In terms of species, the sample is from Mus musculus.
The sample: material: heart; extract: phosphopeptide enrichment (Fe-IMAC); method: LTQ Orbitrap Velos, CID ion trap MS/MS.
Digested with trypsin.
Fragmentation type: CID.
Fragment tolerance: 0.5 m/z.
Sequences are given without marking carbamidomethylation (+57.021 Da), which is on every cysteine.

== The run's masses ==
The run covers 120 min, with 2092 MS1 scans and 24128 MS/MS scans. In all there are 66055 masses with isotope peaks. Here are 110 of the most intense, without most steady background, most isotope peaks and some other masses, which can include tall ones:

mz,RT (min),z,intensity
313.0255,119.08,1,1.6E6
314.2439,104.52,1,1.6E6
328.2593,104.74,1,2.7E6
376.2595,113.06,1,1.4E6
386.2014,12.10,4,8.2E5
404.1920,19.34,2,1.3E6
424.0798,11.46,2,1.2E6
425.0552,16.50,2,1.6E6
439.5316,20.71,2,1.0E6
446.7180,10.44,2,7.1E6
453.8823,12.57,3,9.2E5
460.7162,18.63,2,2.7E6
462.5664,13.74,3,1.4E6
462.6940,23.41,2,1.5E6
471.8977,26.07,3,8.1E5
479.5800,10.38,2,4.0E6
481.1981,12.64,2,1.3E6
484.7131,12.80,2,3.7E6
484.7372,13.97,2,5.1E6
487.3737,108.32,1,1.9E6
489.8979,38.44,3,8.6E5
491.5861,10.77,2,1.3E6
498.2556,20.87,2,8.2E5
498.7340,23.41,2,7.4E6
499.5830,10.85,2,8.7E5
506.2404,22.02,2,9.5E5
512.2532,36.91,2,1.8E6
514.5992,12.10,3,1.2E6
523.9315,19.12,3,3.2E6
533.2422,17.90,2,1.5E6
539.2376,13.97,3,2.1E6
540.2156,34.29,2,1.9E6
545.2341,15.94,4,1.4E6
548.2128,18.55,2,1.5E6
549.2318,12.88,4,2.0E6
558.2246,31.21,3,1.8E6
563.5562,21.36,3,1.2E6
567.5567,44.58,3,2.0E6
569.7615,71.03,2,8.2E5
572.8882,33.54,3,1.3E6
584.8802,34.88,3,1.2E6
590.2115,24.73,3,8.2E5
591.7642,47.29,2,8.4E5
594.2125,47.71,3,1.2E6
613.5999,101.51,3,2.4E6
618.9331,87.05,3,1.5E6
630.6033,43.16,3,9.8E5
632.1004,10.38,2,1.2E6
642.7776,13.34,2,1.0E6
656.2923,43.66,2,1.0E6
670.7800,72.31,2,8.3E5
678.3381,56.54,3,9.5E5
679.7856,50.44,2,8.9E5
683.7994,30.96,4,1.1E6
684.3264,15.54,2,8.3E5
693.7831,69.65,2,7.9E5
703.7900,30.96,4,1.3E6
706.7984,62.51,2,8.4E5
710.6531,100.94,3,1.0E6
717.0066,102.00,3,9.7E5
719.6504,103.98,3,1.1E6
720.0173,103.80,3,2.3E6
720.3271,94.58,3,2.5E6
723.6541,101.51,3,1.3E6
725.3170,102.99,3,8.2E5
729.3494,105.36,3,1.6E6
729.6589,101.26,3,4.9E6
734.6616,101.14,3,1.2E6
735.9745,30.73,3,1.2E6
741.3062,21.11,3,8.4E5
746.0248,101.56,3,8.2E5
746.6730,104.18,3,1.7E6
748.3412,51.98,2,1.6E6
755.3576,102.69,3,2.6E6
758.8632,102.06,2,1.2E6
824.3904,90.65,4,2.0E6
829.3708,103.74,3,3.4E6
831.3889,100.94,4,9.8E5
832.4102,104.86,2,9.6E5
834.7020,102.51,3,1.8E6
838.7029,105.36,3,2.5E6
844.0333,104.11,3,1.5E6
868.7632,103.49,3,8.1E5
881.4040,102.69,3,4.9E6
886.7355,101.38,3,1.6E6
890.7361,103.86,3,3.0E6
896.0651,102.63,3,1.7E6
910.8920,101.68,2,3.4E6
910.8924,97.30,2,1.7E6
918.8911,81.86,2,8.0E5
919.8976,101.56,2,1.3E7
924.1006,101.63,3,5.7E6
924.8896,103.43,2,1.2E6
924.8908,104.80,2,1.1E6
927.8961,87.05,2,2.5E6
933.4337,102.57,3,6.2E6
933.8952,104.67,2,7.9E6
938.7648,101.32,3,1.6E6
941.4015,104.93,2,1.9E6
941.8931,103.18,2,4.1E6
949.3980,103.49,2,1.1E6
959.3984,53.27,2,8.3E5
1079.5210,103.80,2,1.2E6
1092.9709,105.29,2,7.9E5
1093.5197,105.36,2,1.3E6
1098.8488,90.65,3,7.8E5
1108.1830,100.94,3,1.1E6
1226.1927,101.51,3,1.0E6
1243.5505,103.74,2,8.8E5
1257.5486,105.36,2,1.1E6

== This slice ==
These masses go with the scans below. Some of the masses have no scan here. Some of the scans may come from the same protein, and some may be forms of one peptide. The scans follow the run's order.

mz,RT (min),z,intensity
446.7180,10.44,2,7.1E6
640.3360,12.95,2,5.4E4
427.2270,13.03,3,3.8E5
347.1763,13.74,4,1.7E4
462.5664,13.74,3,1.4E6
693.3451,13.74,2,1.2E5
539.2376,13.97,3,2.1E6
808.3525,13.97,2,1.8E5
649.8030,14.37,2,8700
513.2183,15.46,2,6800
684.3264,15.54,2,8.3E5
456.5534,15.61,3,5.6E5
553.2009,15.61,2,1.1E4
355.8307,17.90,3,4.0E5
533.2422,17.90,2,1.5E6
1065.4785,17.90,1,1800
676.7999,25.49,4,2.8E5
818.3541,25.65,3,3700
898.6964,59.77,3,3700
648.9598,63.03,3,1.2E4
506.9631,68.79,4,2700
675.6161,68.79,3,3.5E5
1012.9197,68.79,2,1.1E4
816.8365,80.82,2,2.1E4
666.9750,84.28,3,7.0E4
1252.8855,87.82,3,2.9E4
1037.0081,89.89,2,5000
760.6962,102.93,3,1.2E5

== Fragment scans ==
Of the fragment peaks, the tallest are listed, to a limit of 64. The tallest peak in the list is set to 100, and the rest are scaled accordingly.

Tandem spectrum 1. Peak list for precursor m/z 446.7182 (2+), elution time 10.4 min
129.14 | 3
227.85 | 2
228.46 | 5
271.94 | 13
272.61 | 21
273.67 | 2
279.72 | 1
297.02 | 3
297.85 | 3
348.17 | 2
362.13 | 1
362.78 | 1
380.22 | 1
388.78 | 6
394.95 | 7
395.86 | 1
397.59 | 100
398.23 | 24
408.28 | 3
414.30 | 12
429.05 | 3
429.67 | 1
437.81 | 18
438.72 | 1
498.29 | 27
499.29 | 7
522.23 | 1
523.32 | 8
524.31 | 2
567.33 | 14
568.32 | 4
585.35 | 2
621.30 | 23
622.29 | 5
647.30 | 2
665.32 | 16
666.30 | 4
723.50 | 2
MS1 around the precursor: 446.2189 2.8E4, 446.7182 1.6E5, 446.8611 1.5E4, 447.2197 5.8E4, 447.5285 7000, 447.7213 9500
Assigned peaks:
| m/z | ion |
|---|---|
| 271.94 | y2 +PR |
| 498.29 | y4 +PE |
| 665.32 | y5 +S(+79.97) |
| 621.30 | b5 |
| 567.33 | y5-H3PO4 |
| 348.17 | y6-H3PO4++ |
| 297.02 | b3-H3PO4 |
| 523.32 | b5-H3PO4 |
| 397.59 | prec-H3PO4++ |
| 437.81 | prec-H2O++ |
| 499.29 | y4 M+1 |
| 524.31 | b5-H3PO4 M+1 |
| 568.32 | y5-H3PO4 M+1 |
| 622.29 | b5 M+1 |
| 666.30 | y5 M+1 |
Match: VKS(+79.97)PEPR
Confidence: probable

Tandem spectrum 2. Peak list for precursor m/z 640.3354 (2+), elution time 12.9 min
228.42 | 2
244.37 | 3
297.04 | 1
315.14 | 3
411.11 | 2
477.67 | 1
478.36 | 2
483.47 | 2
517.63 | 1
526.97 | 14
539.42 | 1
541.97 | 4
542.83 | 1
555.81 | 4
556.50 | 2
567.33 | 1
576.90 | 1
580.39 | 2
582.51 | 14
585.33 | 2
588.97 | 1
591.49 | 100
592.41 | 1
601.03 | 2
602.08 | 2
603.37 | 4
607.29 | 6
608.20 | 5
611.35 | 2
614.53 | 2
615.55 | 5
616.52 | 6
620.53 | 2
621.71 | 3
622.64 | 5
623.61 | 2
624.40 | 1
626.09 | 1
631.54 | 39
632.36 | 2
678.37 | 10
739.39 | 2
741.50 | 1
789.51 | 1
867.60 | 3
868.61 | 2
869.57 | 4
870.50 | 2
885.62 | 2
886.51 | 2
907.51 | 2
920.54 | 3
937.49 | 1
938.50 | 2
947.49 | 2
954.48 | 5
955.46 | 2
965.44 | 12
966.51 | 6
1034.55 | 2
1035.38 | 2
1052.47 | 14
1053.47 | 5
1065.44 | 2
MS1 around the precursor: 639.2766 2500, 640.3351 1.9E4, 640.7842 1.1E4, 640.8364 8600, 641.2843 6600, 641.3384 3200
Assigned peaks:
| m/z | ion |
|---|---|
| 411.11 | y3 +S(+79.97)PK |
| 739.39 | y6 +TVK |
| 965.44 | y8 +PE |
| 1052.47 | y9 +S |
| 526.97 | y9++ |
| 315.14 | b3 +VKS |
| 869.57 | b8 |
| 867.60 | y8-H3PO4 |
| 954.48 | y9-H3PO4 |
| 1034.55 | y9-H2O |
| 541.97 | y10-H3PO4++ |
| 938.50 | b9-H3PO4 |
| 591.49 | prec-H3PO4++ |
| 631.54 | prec-H2O++ |
| 868.61 | y8-H3PO4 M+1 |
| 870.50 | b8 M+1 |
| 955.46 | y9-H3PO4 M+1 |
| 966.51 | y8 M+1 |
| 1035.38 | y9-H2O M+1 |
| 1053.47 | y9 M+1 |
Match: VKSPETVKS(+79.97)PK
Confidence: confident

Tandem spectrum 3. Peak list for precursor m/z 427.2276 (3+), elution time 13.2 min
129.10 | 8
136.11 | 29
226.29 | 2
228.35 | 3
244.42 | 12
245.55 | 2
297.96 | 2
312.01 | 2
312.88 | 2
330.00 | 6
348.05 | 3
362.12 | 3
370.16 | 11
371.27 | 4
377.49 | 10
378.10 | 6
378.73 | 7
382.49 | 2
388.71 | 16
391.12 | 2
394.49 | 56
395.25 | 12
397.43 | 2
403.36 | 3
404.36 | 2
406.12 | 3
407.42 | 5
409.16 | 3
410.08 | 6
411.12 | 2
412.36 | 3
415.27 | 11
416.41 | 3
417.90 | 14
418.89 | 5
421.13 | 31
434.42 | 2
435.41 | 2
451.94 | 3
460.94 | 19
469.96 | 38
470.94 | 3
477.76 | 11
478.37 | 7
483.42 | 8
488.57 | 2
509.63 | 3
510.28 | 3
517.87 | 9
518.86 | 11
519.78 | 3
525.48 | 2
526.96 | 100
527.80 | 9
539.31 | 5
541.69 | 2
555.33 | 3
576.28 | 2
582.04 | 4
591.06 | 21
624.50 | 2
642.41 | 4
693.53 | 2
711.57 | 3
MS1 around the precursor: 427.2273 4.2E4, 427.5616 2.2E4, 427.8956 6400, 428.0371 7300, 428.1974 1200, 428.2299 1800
Assigned peaks:
| m/z | ion |
|---|---|
| 539.31 | y4 |
| 370.16 | y6++ +TV |
| 483.42 | y8++ +PE |
| 526.96 | y9++ +S |
| 591.06 | y10++ +K |
| 228.35 | b2 +VK |
| 412.36 | b4 +SP |
| 642.41 | b6 +ET |
| 518.86 | b9++ +VKS(+79.97) |
| 129.10 | y1-H2O |
| 477.76 | y9-H3PO4++ |
| 517.87 | y9-H2O++ |
| 469.96 | b9-H3PO4++ |
| 421.13 | prec-H2O+++ |
Match: VKSPETVKS(+79.97)PK
Confidence: confident

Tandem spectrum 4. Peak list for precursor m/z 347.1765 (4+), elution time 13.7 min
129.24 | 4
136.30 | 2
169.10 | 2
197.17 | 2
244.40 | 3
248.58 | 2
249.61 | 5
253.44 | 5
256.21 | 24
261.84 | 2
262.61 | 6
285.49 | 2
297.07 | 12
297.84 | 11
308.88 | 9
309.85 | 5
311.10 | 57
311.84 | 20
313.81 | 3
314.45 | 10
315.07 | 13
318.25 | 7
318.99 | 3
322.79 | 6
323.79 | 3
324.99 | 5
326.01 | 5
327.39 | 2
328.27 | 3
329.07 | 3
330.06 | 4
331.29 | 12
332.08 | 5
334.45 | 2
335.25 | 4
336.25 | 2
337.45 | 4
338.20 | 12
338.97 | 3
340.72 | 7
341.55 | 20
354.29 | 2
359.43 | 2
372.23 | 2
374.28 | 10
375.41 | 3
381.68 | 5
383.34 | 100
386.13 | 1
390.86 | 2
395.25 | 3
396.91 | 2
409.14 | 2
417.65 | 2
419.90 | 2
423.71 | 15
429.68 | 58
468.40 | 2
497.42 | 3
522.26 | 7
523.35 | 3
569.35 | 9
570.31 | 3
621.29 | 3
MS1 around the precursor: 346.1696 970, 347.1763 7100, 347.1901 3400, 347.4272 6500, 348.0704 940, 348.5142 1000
Assigned peaks:
| m/z | ion |
|---|---|
| 569.35 | y5 |
| 383.34 | y7++ +PV |
| 256.21 | y7+++ |
| 331.29 | y9+++ +PE |
| 429.68 | y11+++ +KS(+79.97) |
| 395.25 | b3 +VKS(+79.97) |
| 621.29 | b5 +PE |
| 374.28 | y7-H2O++ |
| 297.07 | b3-H3PO4 |
| 311.10 | b5++ or b6-H3PO4++ |
| 570.31 | y5 M+1 |
Match: VKS(+79.97)PEPVTSHPK
Confidence: confident

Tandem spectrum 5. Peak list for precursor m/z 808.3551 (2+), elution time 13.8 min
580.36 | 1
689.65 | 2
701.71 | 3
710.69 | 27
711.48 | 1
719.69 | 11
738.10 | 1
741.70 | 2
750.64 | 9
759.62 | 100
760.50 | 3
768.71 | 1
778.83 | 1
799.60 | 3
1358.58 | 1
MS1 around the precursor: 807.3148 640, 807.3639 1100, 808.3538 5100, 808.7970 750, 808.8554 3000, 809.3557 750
Assigned peaks:
| m/z | ion |
|---|---|
| 580.36 | b5-H3PO4 |
| 759.62 | prec-H3PO4++ |
| 799.60 | prec-H2O++ |
Match: TRPRS(+79.97)PS(+79.97)PVSSER
Confidence: unlikely
Next best: TRPRS(+79.97)PSPVSS(+79.97)ER (unlikely); TRPRS(+79.97)PSPVS(+79.97)SER (unlikely)
The peaks do not settle the modification site.

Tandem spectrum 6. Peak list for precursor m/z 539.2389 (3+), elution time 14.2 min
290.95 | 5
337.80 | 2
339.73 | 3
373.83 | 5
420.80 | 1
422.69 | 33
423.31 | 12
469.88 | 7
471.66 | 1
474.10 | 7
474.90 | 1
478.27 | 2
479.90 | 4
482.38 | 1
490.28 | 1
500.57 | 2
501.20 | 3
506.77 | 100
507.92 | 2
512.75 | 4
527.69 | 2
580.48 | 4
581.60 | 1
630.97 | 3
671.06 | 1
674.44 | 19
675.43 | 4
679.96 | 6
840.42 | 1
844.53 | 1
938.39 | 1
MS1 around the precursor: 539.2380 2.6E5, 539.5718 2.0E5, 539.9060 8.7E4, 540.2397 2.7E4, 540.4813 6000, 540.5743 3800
Assigned peaks:
| m/z | ion |
|---|---|
| 674.44 | y6 |
| 938.39 | y8 +PS(+79.97) |
| 469.88 | y8++ |
| 679.96 | y11++ +PRS(+79.97) |
| 840.42 | y8-H3PO4 |
| 630.97 | y11-H3PO4++ |
| 580.48 | b5-H3PO4 |
| 290.95 | b5-H3PO4++ |
| 422.69 | b7-H3PO4++ |
| 506.77 | prec-H3PO4+++ |
| 581.60 | b5-H3PO4 M+1 |
| 675.43 | y6 M+1 |
Match: TRPRS(+79.97)PS(+79.97)PVSSER
Confidence: probable

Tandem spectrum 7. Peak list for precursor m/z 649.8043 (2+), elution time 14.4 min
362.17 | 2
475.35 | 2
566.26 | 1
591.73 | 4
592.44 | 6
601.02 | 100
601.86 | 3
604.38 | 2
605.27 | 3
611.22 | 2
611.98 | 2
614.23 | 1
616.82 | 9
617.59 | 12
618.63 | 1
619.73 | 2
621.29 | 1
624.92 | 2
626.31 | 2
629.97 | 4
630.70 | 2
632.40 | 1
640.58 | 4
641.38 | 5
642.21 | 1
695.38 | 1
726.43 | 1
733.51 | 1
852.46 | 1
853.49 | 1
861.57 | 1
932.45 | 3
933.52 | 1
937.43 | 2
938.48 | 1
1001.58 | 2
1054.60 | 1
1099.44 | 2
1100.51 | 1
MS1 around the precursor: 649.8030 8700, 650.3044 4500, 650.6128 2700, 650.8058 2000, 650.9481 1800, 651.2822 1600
Assigned peaks:
| m/z | ion |
|---|---|
| 362.17 | y3 +SQK |
| 475.35 | y4 +I |
| 604.38 | y5 +E |
| 932.45 | y8 +AQE |
| 1099.44 | y9 +S(+79.97) |
| 566.26 | b5 |
| 937.43 | b8 +EEI |
| 1001.58 | y9-H3PO4 |
| 726.43 | b7-H3PO4 |
| 1054.60 | b10-H3PO4 |
| 601.02 | prec-H3PO4++ |
| 933.52 | y8 M+1 |
| 938.48 | b8 M+1 |
| 1100.51 | y9 M+1 |
Match: KAS(+79.97)AQEEISQK
Confidence: confident

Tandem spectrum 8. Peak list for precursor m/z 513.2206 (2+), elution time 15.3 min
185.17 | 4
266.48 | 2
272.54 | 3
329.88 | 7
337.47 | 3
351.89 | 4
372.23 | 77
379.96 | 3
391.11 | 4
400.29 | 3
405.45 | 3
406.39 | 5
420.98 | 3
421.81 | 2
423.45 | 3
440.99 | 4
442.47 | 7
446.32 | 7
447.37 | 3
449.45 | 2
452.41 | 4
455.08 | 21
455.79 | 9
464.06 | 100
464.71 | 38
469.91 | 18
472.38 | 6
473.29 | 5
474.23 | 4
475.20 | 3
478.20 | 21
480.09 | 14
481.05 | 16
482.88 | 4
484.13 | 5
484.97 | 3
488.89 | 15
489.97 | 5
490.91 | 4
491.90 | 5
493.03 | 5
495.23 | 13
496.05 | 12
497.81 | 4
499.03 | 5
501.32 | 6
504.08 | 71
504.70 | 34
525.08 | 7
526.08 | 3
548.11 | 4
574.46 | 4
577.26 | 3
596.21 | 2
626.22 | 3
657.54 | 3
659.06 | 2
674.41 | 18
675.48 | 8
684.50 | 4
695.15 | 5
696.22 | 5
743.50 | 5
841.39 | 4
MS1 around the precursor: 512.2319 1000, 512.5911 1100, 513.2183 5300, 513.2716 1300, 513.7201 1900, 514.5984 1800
Assigned peaks:
| m/z | ion |
|---|---|
| 391.11 | y3 +SER |
| 478.20 | y4 +S |
| 577.26 | y5 +V |
| 674.41 | y6 +P |
| 841.39 | y7 +S(+79.97) |
| 469.91 | y8++ +P |
| 185.17 | b2 +SP |
| 548.11 | b5 +S(+79.97)PV |
| 743.50 | y7-H3PO4 |
| 372.23 | y7-H3PO4++ |
| 464.06 | prec-H3PO4++ |
| 504.08 | prec-H2O++ |
| 675.48 | y6 M+1 |
Match: SPS(+79.97)PVSSER
Confidence: probable

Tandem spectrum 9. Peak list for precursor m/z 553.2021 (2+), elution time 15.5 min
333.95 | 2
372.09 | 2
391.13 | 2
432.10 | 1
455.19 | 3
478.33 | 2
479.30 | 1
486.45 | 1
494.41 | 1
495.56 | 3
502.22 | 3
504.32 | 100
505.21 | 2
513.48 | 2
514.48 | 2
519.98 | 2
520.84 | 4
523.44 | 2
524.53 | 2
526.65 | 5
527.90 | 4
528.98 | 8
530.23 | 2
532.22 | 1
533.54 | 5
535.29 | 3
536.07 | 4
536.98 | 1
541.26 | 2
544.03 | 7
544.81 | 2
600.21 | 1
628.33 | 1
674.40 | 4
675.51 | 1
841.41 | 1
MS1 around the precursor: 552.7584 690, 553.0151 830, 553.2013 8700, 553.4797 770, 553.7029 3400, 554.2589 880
Assigned peaks:
| m/z | ion |
|---|---|
| 478.33 | y4 |
| 674.40 | y6 +PV |
| 528.98 | b4 |
| 504.32 | prec-H3PO4++ |
| 675.51 | y6 M+1 |
Match: S(+79.97)PS(+79.97)PVSSER
Confidence: confident

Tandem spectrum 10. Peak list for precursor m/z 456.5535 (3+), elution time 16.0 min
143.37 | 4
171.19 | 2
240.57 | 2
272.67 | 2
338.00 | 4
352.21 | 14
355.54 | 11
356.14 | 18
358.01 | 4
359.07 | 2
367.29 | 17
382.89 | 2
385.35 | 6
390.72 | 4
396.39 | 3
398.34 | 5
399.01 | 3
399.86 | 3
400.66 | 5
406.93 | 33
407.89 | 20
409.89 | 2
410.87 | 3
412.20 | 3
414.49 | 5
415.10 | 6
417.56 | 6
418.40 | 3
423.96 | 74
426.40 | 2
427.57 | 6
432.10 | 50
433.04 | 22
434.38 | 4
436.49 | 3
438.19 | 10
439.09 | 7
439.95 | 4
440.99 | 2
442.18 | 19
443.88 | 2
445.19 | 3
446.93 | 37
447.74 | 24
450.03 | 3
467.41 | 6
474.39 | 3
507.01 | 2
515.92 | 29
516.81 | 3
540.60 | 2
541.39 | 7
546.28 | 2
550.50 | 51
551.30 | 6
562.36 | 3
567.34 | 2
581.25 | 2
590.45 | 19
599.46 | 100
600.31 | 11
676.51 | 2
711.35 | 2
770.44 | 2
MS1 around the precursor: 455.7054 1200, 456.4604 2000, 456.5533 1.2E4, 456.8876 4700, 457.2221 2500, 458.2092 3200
Assigned peaks:
| m/z | ion |
|---|---|
| 474.39 | y4 |
| 352.21 | y6++ +TK |
| 467.41 | y8++ +TE |
| 515.92 | y9++ +P |
| 599.46 | y10++ +S(+79.97) |
| 171.19 | b2 +AV |
| 338.00 | b3 +S(+79.97) |
| 550.50 | y10-H3PO4++ |
| 590.45 | y10-H2O++ |
| 438.19 | b5-H3PO4 |
| 567.34 | b6-H3PO4 |
| 562.36 | b11-H3PO4++ |
| 423.96 | prec-H3PO4+++ |
Match: AVS(+79.97)PTETKPTEK
Confidence: probable

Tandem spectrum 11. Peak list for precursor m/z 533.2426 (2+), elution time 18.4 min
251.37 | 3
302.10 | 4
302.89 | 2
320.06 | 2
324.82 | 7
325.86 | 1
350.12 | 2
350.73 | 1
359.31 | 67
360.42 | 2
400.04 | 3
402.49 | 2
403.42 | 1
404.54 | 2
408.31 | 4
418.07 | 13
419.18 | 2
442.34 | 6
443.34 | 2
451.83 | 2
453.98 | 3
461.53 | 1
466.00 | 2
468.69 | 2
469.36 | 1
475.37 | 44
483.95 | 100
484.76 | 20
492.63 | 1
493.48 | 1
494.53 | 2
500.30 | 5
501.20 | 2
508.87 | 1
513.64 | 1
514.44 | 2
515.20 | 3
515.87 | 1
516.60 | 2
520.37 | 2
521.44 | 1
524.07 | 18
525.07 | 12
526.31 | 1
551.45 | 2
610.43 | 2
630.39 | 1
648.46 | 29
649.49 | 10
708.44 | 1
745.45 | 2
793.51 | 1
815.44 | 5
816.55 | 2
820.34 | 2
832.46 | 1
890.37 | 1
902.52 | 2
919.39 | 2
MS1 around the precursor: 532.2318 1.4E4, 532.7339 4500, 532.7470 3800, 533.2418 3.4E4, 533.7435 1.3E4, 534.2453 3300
Assigned peaks:
| m/z | ion |
|---|---|
| 648.46 | y6 |
| 324.82 | y6++ |
| 815.44 | y7 +S(+79.97) |
| 408.31 | y7++ |
| 451.83 | y8++ +S |
| 418.07 | b3 +YSS(+79.97) |
| 515.20 | b4 +P |
| 919.39 | b8 |
| 359.31 | y7-H3PO4++ |
| 400.04 | b3-H2O |
| 483.95 | prec-H3PO4++ |
| 524.07 | prec-H2O++ |
| 419.18 | b3 M+1 |
| 649.49 | y6 M+1 |
| 816.55 | y7 M+1 |
Match: YSS(+79.97)PPAHVK
Confidence: confident

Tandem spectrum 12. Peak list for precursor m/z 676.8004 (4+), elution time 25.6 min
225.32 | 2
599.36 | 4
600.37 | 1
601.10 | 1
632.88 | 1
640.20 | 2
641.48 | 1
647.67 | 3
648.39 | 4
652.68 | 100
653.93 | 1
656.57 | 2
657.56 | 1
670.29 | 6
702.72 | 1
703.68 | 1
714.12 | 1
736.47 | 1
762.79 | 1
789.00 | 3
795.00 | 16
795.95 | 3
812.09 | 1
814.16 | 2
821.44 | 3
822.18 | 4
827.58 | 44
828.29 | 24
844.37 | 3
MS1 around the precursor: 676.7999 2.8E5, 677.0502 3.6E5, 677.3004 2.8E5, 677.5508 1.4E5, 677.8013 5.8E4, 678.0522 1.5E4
Assigned peaks:
| m/z | ion |
|---|---|
| 599.36 | y5 |
| 827.58 | y20+++ |
| 225.32 | b2 +SH |
| 656.57 | b11++ |
| 814.16 | b14++ +DAE |
| 648.39 | y11-H3PO4++ |
| 670.29 | b17-H3PO4+++ |
| 795.00 | y20-H3PO4+++ or y19+++ |
| 652.68 | prec-H3PO4++++ |
| 600.37 | y5 M+1 |
Match: SHPRPAEEYEDDAERRS(+79.97)PTPER
Confidence: likely
Next best: SHPRPAEEYEDDAERRSPT(+79.97)PER (unlikely)
The peaks do not settle the modification site.

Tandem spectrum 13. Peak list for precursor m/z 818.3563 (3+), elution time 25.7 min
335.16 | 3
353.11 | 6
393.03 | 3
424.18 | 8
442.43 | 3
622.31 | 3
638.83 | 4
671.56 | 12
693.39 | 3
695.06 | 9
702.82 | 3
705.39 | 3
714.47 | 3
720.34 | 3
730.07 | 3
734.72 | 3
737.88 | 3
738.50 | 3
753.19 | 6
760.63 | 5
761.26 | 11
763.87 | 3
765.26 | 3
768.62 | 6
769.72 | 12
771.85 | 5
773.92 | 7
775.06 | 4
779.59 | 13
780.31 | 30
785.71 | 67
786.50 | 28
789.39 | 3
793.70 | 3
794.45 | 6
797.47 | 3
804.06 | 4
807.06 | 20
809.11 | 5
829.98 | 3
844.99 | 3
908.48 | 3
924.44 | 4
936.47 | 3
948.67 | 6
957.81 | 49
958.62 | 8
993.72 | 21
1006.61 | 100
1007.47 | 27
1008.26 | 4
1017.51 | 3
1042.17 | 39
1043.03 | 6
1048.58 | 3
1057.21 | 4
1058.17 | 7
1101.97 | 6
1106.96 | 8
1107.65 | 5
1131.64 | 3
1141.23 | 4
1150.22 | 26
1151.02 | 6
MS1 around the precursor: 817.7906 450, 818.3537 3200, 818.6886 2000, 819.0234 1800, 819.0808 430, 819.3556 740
Assigned peaks:
| m/z | ion |
|---|---|
| 957.81 | y17++ |
| 1006.61 | y18++ +P |
| 671.56 | y18+++ |
| 1042.17 | y19++ +A |
| 695.06 | y19+++ |
| 1150.22 | y21++ +SE |
| 780.31 | y15-H3PO4++ |
| 844.99 | y16-H3PO4++ |
| 761.26 | y21-H2O+++ |
| 353.11 | b4-H2O |
| 424.18 | b5-H2O |
| 785.71 | prec-H3PO4+++ |
Match: GPSEAPQEAEAEEGATS(+79.97)DGEKKR
Confidence: likely
Next best: GPSEAPQEAEAEEGAT(+79.97)SDGEKKR (unlikely)
The peaks do not settle the modification site.

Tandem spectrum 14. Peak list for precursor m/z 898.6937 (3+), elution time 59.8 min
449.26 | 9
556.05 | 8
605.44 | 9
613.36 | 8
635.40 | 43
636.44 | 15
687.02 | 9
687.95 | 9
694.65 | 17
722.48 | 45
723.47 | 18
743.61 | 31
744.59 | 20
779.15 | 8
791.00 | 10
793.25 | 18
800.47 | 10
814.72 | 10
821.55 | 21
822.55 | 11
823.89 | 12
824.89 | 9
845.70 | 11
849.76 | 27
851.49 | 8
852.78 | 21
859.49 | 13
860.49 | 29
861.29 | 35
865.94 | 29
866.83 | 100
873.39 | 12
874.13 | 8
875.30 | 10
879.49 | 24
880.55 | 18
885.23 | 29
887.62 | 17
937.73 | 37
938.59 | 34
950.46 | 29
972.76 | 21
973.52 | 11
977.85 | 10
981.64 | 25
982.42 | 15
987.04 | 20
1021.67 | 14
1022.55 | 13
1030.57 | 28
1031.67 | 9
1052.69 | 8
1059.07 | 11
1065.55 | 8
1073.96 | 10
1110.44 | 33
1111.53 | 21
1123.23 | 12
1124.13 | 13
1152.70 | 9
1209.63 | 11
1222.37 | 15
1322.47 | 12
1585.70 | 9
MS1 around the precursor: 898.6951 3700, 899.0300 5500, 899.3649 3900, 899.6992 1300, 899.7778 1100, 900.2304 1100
Assigned peaks:
| m/z | ion |
|---|---|
| 449.26 | y5 |
| 635.40 | y7 +GE |
| 722.48 | y8 +S |
| 821.55 | y9 +V |
| 950.46 | y10 +E |
| 1110.44 | y11 +C |
| 556.05 | y11++ |
| 1209.63 | y12 +V |
| 605.44 | y12++ |
| 687.02 | y13++ +Y |
| 1322.47 | b11 |
| 743.61 | b12++ +Y |
| 793.25 | b13++ +V |
| 937.73 | b15++ +CE |
| 987.04 | b16++ +V |
| 1030.57 | b17++ +S |
| 1059.07 | b18++ +G |
| 694.65 | b12-H3PO4++ |
| 823.89 | b14-H3PO4++ |
| 981.64 | b17-H3PO4++ |
| 1021.67 | b17-H2O++ |
| 861.29 | b7 or y23+++ |
| 636.44 | y7 M+1 |
| 723.47 | y8 M+1 |
| 822.55 | y9 M+1 |
| 1111.53 | y11 M+1 |
Match: IHNLS(+79.97)ESDCGEYVCEVSGEGGTSK
Confidence: possible
Next best: IHNLSES(+79.97)DCGEYVCEVSGEGGTSK (possible)
The peaks do not settle the modification site.

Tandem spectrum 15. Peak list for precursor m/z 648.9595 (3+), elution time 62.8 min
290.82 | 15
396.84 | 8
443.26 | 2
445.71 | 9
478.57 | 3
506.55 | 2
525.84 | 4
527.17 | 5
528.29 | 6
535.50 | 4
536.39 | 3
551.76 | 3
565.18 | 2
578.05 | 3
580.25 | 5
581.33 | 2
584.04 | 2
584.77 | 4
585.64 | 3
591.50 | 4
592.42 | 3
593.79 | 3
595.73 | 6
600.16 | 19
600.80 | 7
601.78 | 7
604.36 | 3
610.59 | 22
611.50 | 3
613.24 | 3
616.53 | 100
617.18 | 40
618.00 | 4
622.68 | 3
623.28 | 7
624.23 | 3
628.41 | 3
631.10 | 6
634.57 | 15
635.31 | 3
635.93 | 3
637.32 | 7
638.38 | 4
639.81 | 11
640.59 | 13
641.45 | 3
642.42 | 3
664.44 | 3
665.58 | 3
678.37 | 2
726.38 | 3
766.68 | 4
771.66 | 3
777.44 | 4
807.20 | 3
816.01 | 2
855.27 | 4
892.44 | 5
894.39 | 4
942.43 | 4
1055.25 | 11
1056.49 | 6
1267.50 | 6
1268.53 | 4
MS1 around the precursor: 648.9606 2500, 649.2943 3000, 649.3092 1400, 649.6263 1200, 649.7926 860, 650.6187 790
Assigned peaks:
| m/z | ion |
|---|---|
| 777.44 | y5 |
| 892.44 | y6 +D |
| 1055.25 | y7 +Y |
| 528.29 | y7++ |
| 1267.50 | y9 +PD |
| 634.57 | y9++ |
| 678.37 | b5 |
| 445.71 | b7++ +PD |
| 527.17 | b8++ +Y |
| 584.77 | b9++ +D |
| 580.25 | b5-H3PO4 |
| 290.82 | b5-H3PO4++ |
| 396.84 | b7-H3PO4++ |
| 616.53 | prec-H3PO4+++ |
| 581.33 | b5-H3PO4 M+1 |
| 1268.53 | y9 M+1 |
Match: RRTPS(+79.97)PDYDLYYYR
Confidence: possible
Next best: RRT(+79.97)PSPDYDLYYYR (possible)
The peaks do not settle the modification site.

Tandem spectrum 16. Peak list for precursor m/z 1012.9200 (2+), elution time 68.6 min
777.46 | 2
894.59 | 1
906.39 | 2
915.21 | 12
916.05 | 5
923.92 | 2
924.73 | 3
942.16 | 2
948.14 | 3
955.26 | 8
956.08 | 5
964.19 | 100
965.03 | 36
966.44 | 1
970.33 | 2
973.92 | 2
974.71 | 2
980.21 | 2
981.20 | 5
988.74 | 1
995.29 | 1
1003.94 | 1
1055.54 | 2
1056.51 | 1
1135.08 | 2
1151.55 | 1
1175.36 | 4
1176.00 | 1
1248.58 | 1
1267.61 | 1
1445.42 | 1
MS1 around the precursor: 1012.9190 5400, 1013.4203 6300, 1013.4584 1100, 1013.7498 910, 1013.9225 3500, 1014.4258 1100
Assigned peaks:
| m/z | ion |
|---|---|
| 970.33 | b7 |
| 964.19 | prec-H3PO4++ |
Match: RRT(+79.97)PS(+79.97)PDYDLYYYR
Confidence: possible

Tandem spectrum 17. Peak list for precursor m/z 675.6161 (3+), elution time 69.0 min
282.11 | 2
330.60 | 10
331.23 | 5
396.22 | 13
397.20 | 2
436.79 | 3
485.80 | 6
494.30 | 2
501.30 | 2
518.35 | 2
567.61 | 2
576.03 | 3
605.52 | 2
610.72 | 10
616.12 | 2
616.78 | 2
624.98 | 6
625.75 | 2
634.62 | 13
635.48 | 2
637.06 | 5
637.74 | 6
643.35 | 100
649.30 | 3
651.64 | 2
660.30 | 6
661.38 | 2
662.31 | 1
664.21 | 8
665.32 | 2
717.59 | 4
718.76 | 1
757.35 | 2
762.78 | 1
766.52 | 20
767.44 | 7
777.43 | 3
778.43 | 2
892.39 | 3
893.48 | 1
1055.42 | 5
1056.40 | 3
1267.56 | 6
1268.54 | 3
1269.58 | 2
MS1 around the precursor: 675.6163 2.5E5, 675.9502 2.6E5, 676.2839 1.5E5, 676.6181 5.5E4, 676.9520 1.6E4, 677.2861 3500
Assigned peaks:
| m/z | ion |
|---|---|
| 501.30 | y3 +YYR |
| 664.21 | y4 +Y |
| 777.43 | y5 +L |
| 892.39 | y6 +D |
| 1055.42 | y7 +Y |
| 1267.56 | y9 +PD |
| 634.62 | y9++ |
| 766.52 | y11++ +PS(+79.97) |
| 485.80 | b7++ |
| 624.98 | b9++ +YD |
| 396.22 | b3-H3PO4 |
| 660.30 | b5-H3PO4 |
| 330.60 | b5-H3PO4++ |
| 757.35 | b6-H3PO4 |
| 436.79 | b7-H3PO4++ |
| 576.03 | b9-H3PO4++ |
| 643.35 | prec-H3PO4+++ |
| 397.20 | b3-H3PO4 M+1 |
| 661.38 | b5-H3PO4 M+1 |
| 665.32 | y4 M+1 |
| 778.43 | y5 M+1 |
| 893.48 | y6 M+1 |
| 1056.40 | y7 M+1 |
| 1268.54 | y9 M+1 |
Match: RRT(+79.97)PS(+79.97)PDYDLYYYR
Confidence: confident

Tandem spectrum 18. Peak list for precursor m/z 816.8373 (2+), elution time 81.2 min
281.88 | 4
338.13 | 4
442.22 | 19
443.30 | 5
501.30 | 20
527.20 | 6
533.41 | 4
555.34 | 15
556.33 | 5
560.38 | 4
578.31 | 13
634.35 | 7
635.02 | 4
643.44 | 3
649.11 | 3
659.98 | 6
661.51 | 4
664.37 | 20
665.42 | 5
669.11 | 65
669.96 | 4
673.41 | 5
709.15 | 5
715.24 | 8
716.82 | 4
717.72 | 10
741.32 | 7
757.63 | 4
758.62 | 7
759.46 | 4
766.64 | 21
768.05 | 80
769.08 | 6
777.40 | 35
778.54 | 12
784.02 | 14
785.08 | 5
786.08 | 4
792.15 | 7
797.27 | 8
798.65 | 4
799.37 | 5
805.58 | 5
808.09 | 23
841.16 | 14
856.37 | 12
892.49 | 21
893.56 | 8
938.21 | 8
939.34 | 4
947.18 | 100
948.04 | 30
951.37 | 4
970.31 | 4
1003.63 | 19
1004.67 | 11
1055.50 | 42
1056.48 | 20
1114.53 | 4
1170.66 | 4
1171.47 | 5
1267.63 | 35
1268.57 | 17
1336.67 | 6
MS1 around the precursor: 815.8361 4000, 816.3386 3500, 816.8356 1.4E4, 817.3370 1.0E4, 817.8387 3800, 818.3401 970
Against scan 17, the neutral mass is about 392.17 Da lighter. Recurring here: scan 17's y3, y4, y5, y6, y7, y9, y9++ and y11++.
Assigned peaks:
| m/z | ion |
|---|---|
| 501.30 | y3 +YYR |
| 664.37 | y4 +Y |
| 777.40 | y5 +L |
| 892.49 | y6 +D |
| 1055.50 | y7 +Y |
| 1170.66 | y8 +D |
| 1267.63 | y9 +P |
| 634.35 | y9++ |
| 766.64 | y11++ +PS(+79.97) |
| 578.31 | b5 |
| 741.32 | b6 +Y |
| 856.37 | b7 +D |
| 1336.67 | y10-H3PO4 |
| 669.11 | y10-H3PO4++ |
| 643.44 | b6-H3PO4 |
| 951.37 | b8-H2O |
| 1114.53 | b9-H2O |
| 717.72 | y10++ or y11-H3PO4++ |
| 768.05 | prec-H3PO4++ |
| 808.09 | prec-H2O++ |
| 665.42 | y4 M+1 |
| 778.54 | y5 M+1 |
| 893.56 | y6 M+1 |
| 1056.48 | y7 M+1 |
| 1268.57 | y9 M+1 |
Match: TPS(+79.97)PDYDLYYYR
Confidence: confident

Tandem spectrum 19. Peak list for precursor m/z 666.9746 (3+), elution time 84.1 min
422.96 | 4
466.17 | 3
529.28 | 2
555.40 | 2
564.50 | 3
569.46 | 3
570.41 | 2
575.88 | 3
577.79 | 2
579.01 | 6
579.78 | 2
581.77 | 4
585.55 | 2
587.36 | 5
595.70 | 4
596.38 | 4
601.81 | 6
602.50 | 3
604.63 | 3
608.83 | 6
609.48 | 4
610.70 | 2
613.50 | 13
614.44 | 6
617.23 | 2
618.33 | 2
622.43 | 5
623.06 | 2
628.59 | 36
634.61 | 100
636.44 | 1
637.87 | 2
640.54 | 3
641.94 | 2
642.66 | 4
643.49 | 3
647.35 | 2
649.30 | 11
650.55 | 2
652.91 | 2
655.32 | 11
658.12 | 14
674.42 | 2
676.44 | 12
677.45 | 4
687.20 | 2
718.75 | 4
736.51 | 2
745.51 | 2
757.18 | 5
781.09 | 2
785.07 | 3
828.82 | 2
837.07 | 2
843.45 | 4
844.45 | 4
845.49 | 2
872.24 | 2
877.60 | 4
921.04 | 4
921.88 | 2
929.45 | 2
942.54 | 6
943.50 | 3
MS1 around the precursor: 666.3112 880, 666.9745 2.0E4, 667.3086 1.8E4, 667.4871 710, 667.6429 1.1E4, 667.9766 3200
Assigned peaks:
| m/z | ion |
|---|---|
| 676.44 | y6 |
| 843.45 | y7 +S(+79.97) |
| 942.54 | y8 +V |
| 658.12 | y11++ +PFK |
| 929.45 | b9 |
| 745.51 | y7-H3PO4 |
| 844.45 | y8-H3PO4 |
| 587.36 | b7-H3PO4 |
| 613.50 | b12-H3PO4++ |
| 649.30 | y11-H2O++ or y11-NH3++ |
| 634.61 | prec-H3PO4+++ |
| 677.45 | y6 M+1 |
| 845.49 | y8-H3PO4 M+1 |
| 943.50 | y8 M+1 |
Match: ASSGKSS(+79.97)PFKVS(+79.97)PLSFGR
Confidence: possible
Next best: ASSGKS(+79.97)SPFKVS(+79.97)PLSFGR (unlikely); ASS(+79.97)GKSSPFKVS(+79.97)PLSFGR (unlikely)
The peaks do not settle the modification site.

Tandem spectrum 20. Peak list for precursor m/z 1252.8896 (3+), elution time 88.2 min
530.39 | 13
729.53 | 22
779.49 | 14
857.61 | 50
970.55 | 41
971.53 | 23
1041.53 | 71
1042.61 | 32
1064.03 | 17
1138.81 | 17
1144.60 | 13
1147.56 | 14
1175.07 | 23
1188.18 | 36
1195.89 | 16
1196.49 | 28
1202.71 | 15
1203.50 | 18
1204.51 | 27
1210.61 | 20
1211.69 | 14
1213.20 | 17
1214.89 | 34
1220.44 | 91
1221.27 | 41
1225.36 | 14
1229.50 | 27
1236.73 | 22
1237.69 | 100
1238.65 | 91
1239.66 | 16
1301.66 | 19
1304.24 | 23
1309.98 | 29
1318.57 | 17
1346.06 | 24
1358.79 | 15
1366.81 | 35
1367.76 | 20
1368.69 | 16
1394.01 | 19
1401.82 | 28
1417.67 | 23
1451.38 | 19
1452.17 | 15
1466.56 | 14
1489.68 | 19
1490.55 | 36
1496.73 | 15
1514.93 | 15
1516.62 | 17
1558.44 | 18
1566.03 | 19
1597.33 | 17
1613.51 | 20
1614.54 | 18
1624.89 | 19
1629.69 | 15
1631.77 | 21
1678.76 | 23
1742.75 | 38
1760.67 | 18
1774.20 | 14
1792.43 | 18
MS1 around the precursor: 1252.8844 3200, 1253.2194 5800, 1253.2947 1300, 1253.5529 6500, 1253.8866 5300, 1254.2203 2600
Assigned peaks:
| m/z | ion |
|---|---|
| 530.39 | y4 |
| 729.53 | y6 +QA |
| 857.61 | y7 +Q |
| 970.55 | y8 +L |
| 1041.53 | y9 +A |
| 1237.69 | y11 +PV |
| 1366.81 | y12 +E |
| 1624.89 | y14 +EE |
| 1064.03 | y18++ |
| 1417.67 | y24++ |
| 779.49 | b7 |
| 1195.89 | b21++ |
| 1358.79 | b24++ +EPV |
| 1394.01 | b25++ +A |
| 1514.93 | b27++ +LQ |
| 1490.55 | y27-H3PO4++ |
| 1318.57 | b13-H2O |
| 1309.98 | b24-H3PO4++ |
| 1401.82 | b26-H3PO4++ |
| 1489.68 | y26++ or a14 |
| 1220.44 | prec-H3PO4+++ |
| 971.53 | y8 M+1 |
| 1042.61 | y9 M+1 |
| 1238.65 | y11 M+1 |
| 1367.76 | y12 M+1 |
Match: RGNNS(+79.97)AVGSNADLT(+79.97)IEEDEEEEPVALQQAQQVR
Confidence: possible
Next best: RGNNS(+79.97)AVGS(+79.97)NADLTIEEDEEEEPVALQQAQQVR (unlikely); RGNNSAVGS(+79.97)NADLT(+79.97)IEEDEEEEPVALQQAQQVR (unlikely)
The peaks do not settle the modification site.

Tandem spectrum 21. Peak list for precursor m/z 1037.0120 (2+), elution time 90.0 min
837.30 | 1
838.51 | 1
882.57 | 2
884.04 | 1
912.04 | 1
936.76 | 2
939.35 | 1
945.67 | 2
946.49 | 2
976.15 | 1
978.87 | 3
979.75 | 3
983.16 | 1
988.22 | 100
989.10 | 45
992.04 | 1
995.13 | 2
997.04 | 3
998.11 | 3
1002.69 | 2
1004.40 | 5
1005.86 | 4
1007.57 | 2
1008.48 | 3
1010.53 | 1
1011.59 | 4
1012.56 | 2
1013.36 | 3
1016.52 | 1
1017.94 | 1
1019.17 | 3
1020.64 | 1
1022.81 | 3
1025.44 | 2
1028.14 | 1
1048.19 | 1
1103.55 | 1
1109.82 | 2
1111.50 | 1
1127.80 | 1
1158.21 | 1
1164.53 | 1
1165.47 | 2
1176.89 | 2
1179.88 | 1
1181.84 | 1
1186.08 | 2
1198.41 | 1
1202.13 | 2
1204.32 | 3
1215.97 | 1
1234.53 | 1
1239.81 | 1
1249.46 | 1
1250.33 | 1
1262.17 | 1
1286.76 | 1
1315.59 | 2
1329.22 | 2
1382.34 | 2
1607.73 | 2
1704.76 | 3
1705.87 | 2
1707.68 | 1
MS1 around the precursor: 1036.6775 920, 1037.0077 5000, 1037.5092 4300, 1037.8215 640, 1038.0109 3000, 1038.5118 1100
Assigned peaks:
| m/z | ion |
|---|---|
| 1704.76 | y14 |
| 1008.48 | b8 |
| 988.22 | prec-H3PO4++ |
| 1705.87 | y14 M+1 |
Match: LVRPLYS(+79.97)VEVMETETAR
Confidence: possible
Next best: LVRPLY(+79.97)SVEVMETETAR (possible)
The peaks do not settle the modification site.

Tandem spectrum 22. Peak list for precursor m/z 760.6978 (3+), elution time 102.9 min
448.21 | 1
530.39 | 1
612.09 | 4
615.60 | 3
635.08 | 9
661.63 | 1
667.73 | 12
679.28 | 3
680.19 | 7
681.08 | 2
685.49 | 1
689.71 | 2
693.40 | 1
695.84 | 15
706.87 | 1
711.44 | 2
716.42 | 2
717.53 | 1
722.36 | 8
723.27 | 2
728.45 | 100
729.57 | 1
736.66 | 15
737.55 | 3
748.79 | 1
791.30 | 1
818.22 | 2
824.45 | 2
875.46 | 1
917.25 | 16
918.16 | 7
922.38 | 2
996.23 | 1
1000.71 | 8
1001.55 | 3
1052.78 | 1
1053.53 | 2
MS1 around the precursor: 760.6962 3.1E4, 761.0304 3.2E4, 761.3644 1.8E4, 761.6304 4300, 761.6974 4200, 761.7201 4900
Assigned peaks:
| m/z | ion |
|---|---|
| 615.60 | y10++ |
| 680.19 | y11++ +E |
| 736.66 | y12++ +I |
| 917.25 | y15++ +PTY |
| 1000.71 | y16++ +S(+79.97) |
| 667.73 | y16+++ |
| 635.08 | y16-H3PO4+++ |
| 711.44 | b6-H3PO4 |
| 728.45 | prec-H3PO4+++ |
Match: S(+79.97)LS(+79.97)PTYIELM(+15.99)RPVSELIR
Confidence: confident

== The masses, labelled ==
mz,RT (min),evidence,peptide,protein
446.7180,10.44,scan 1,VKS(+79.97)PEPR,Ttn
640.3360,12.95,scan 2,VKSPETVKS(+79.97)PK,Ttn
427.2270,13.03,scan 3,VKSPETVKS(+79.97)PK,Ttn
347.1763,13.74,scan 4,VKS(+79.97)PEPVTSHPK,Ttn
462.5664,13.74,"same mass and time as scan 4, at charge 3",VKS(+79.97)PEPVTSHPK,Ttn
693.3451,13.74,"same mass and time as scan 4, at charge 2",VKS(+79.97)PEPVTSHPK,Ttn
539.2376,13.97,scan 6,TRPRS(+79.97)PS(+79.97)PVSSER,Ttn
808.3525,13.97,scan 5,TRPRS(+79.97)PS(+79.97)PVSSER (only a guess),"Ttn, if the peptide is right"
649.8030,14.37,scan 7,KAS(+79.97)AQEEISQK,Ttn
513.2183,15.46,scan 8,SPS(+79.97)PVSSER,Ttn
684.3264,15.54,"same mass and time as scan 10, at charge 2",AVS(+79.97)PTETKPTEK,Ttn
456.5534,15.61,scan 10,AVS(+79.97)PTETKPTEK,Ttn
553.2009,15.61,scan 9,S(+79.97)PS(+79.97)PVSSER,Ttn
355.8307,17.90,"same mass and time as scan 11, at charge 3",YSS(+79.97)PPAHVK,Ttn
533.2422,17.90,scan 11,YSS(+79.97)PPAHVK,Ttn
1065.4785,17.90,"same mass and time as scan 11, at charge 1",YSS(+79.97)PPAHVK,Ttn
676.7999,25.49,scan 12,SHPRPAEEYEDDAERRS(+79.97)PTPER (site uncertain),Ttn
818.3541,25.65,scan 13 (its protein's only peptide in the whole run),GPSEAPQEAEAEEGATS(+79.97)DGEKKR (site uncertain),Akap12 (rests on one peptide)
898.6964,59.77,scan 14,IHNLS(+79.97)ESDCGEYVCEVSGEGGTSK (site uncertain),Ttn
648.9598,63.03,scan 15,RRTPS(+79.97)PDYDLYYYR (site uncertain),Ttn
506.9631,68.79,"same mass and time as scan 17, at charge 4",RRT(+79.97)PS(+79.97)PDYDLYYYR,Ttn
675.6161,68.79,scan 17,RRT(+79.97)PS(+79.97)PDYDLYYYR,Ttn
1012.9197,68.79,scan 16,RRT(+79.97)PS(+79.97)PDYDLYYYR (uncertain),"Ttn, if the peptide is right"
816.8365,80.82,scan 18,TPS(+79.97)PDYDLYYYR,Ttn
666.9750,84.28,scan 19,ASSGKSS(+79.97)PFKVS(+79.97)PLSFGR (site uncertain),Cavin2
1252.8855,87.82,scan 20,RGNNS(+79.97)AVGSNADLT(+79.97)IEEDEEEEPVALQQAQQVR (site uncertain),Cavin2
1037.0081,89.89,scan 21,LVRPLYS(+79.97)VEVMETETAR (site uncertain),Ttn
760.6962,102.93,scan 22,S(+79.97)LS(+79.97)PTYIELM(+15.99)RPVSELIR,Ttn

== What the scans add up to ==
- Scans 1, 2, 3, 4, 6, 7, 8, 9, 10, 11, 12, 14, 15, 17, 18, 21 and 22: 14 peptides of Titin (Ttn, A2ASS6). These scans cover residues 13898-13914, 33857-33870, 33931-33939, 34063-34115, 34455-34472, 34474-34497, 34567-34590 and 34754-34764 of its 35213 residues. Scans 5 and 16 may belong here too.
- Scans 19 and 20: 2 peptides of Caveolae-associated protein 2 (Cavin2, Q63918). These scans cover residues 282-299 and 355-387 of its 418 residues.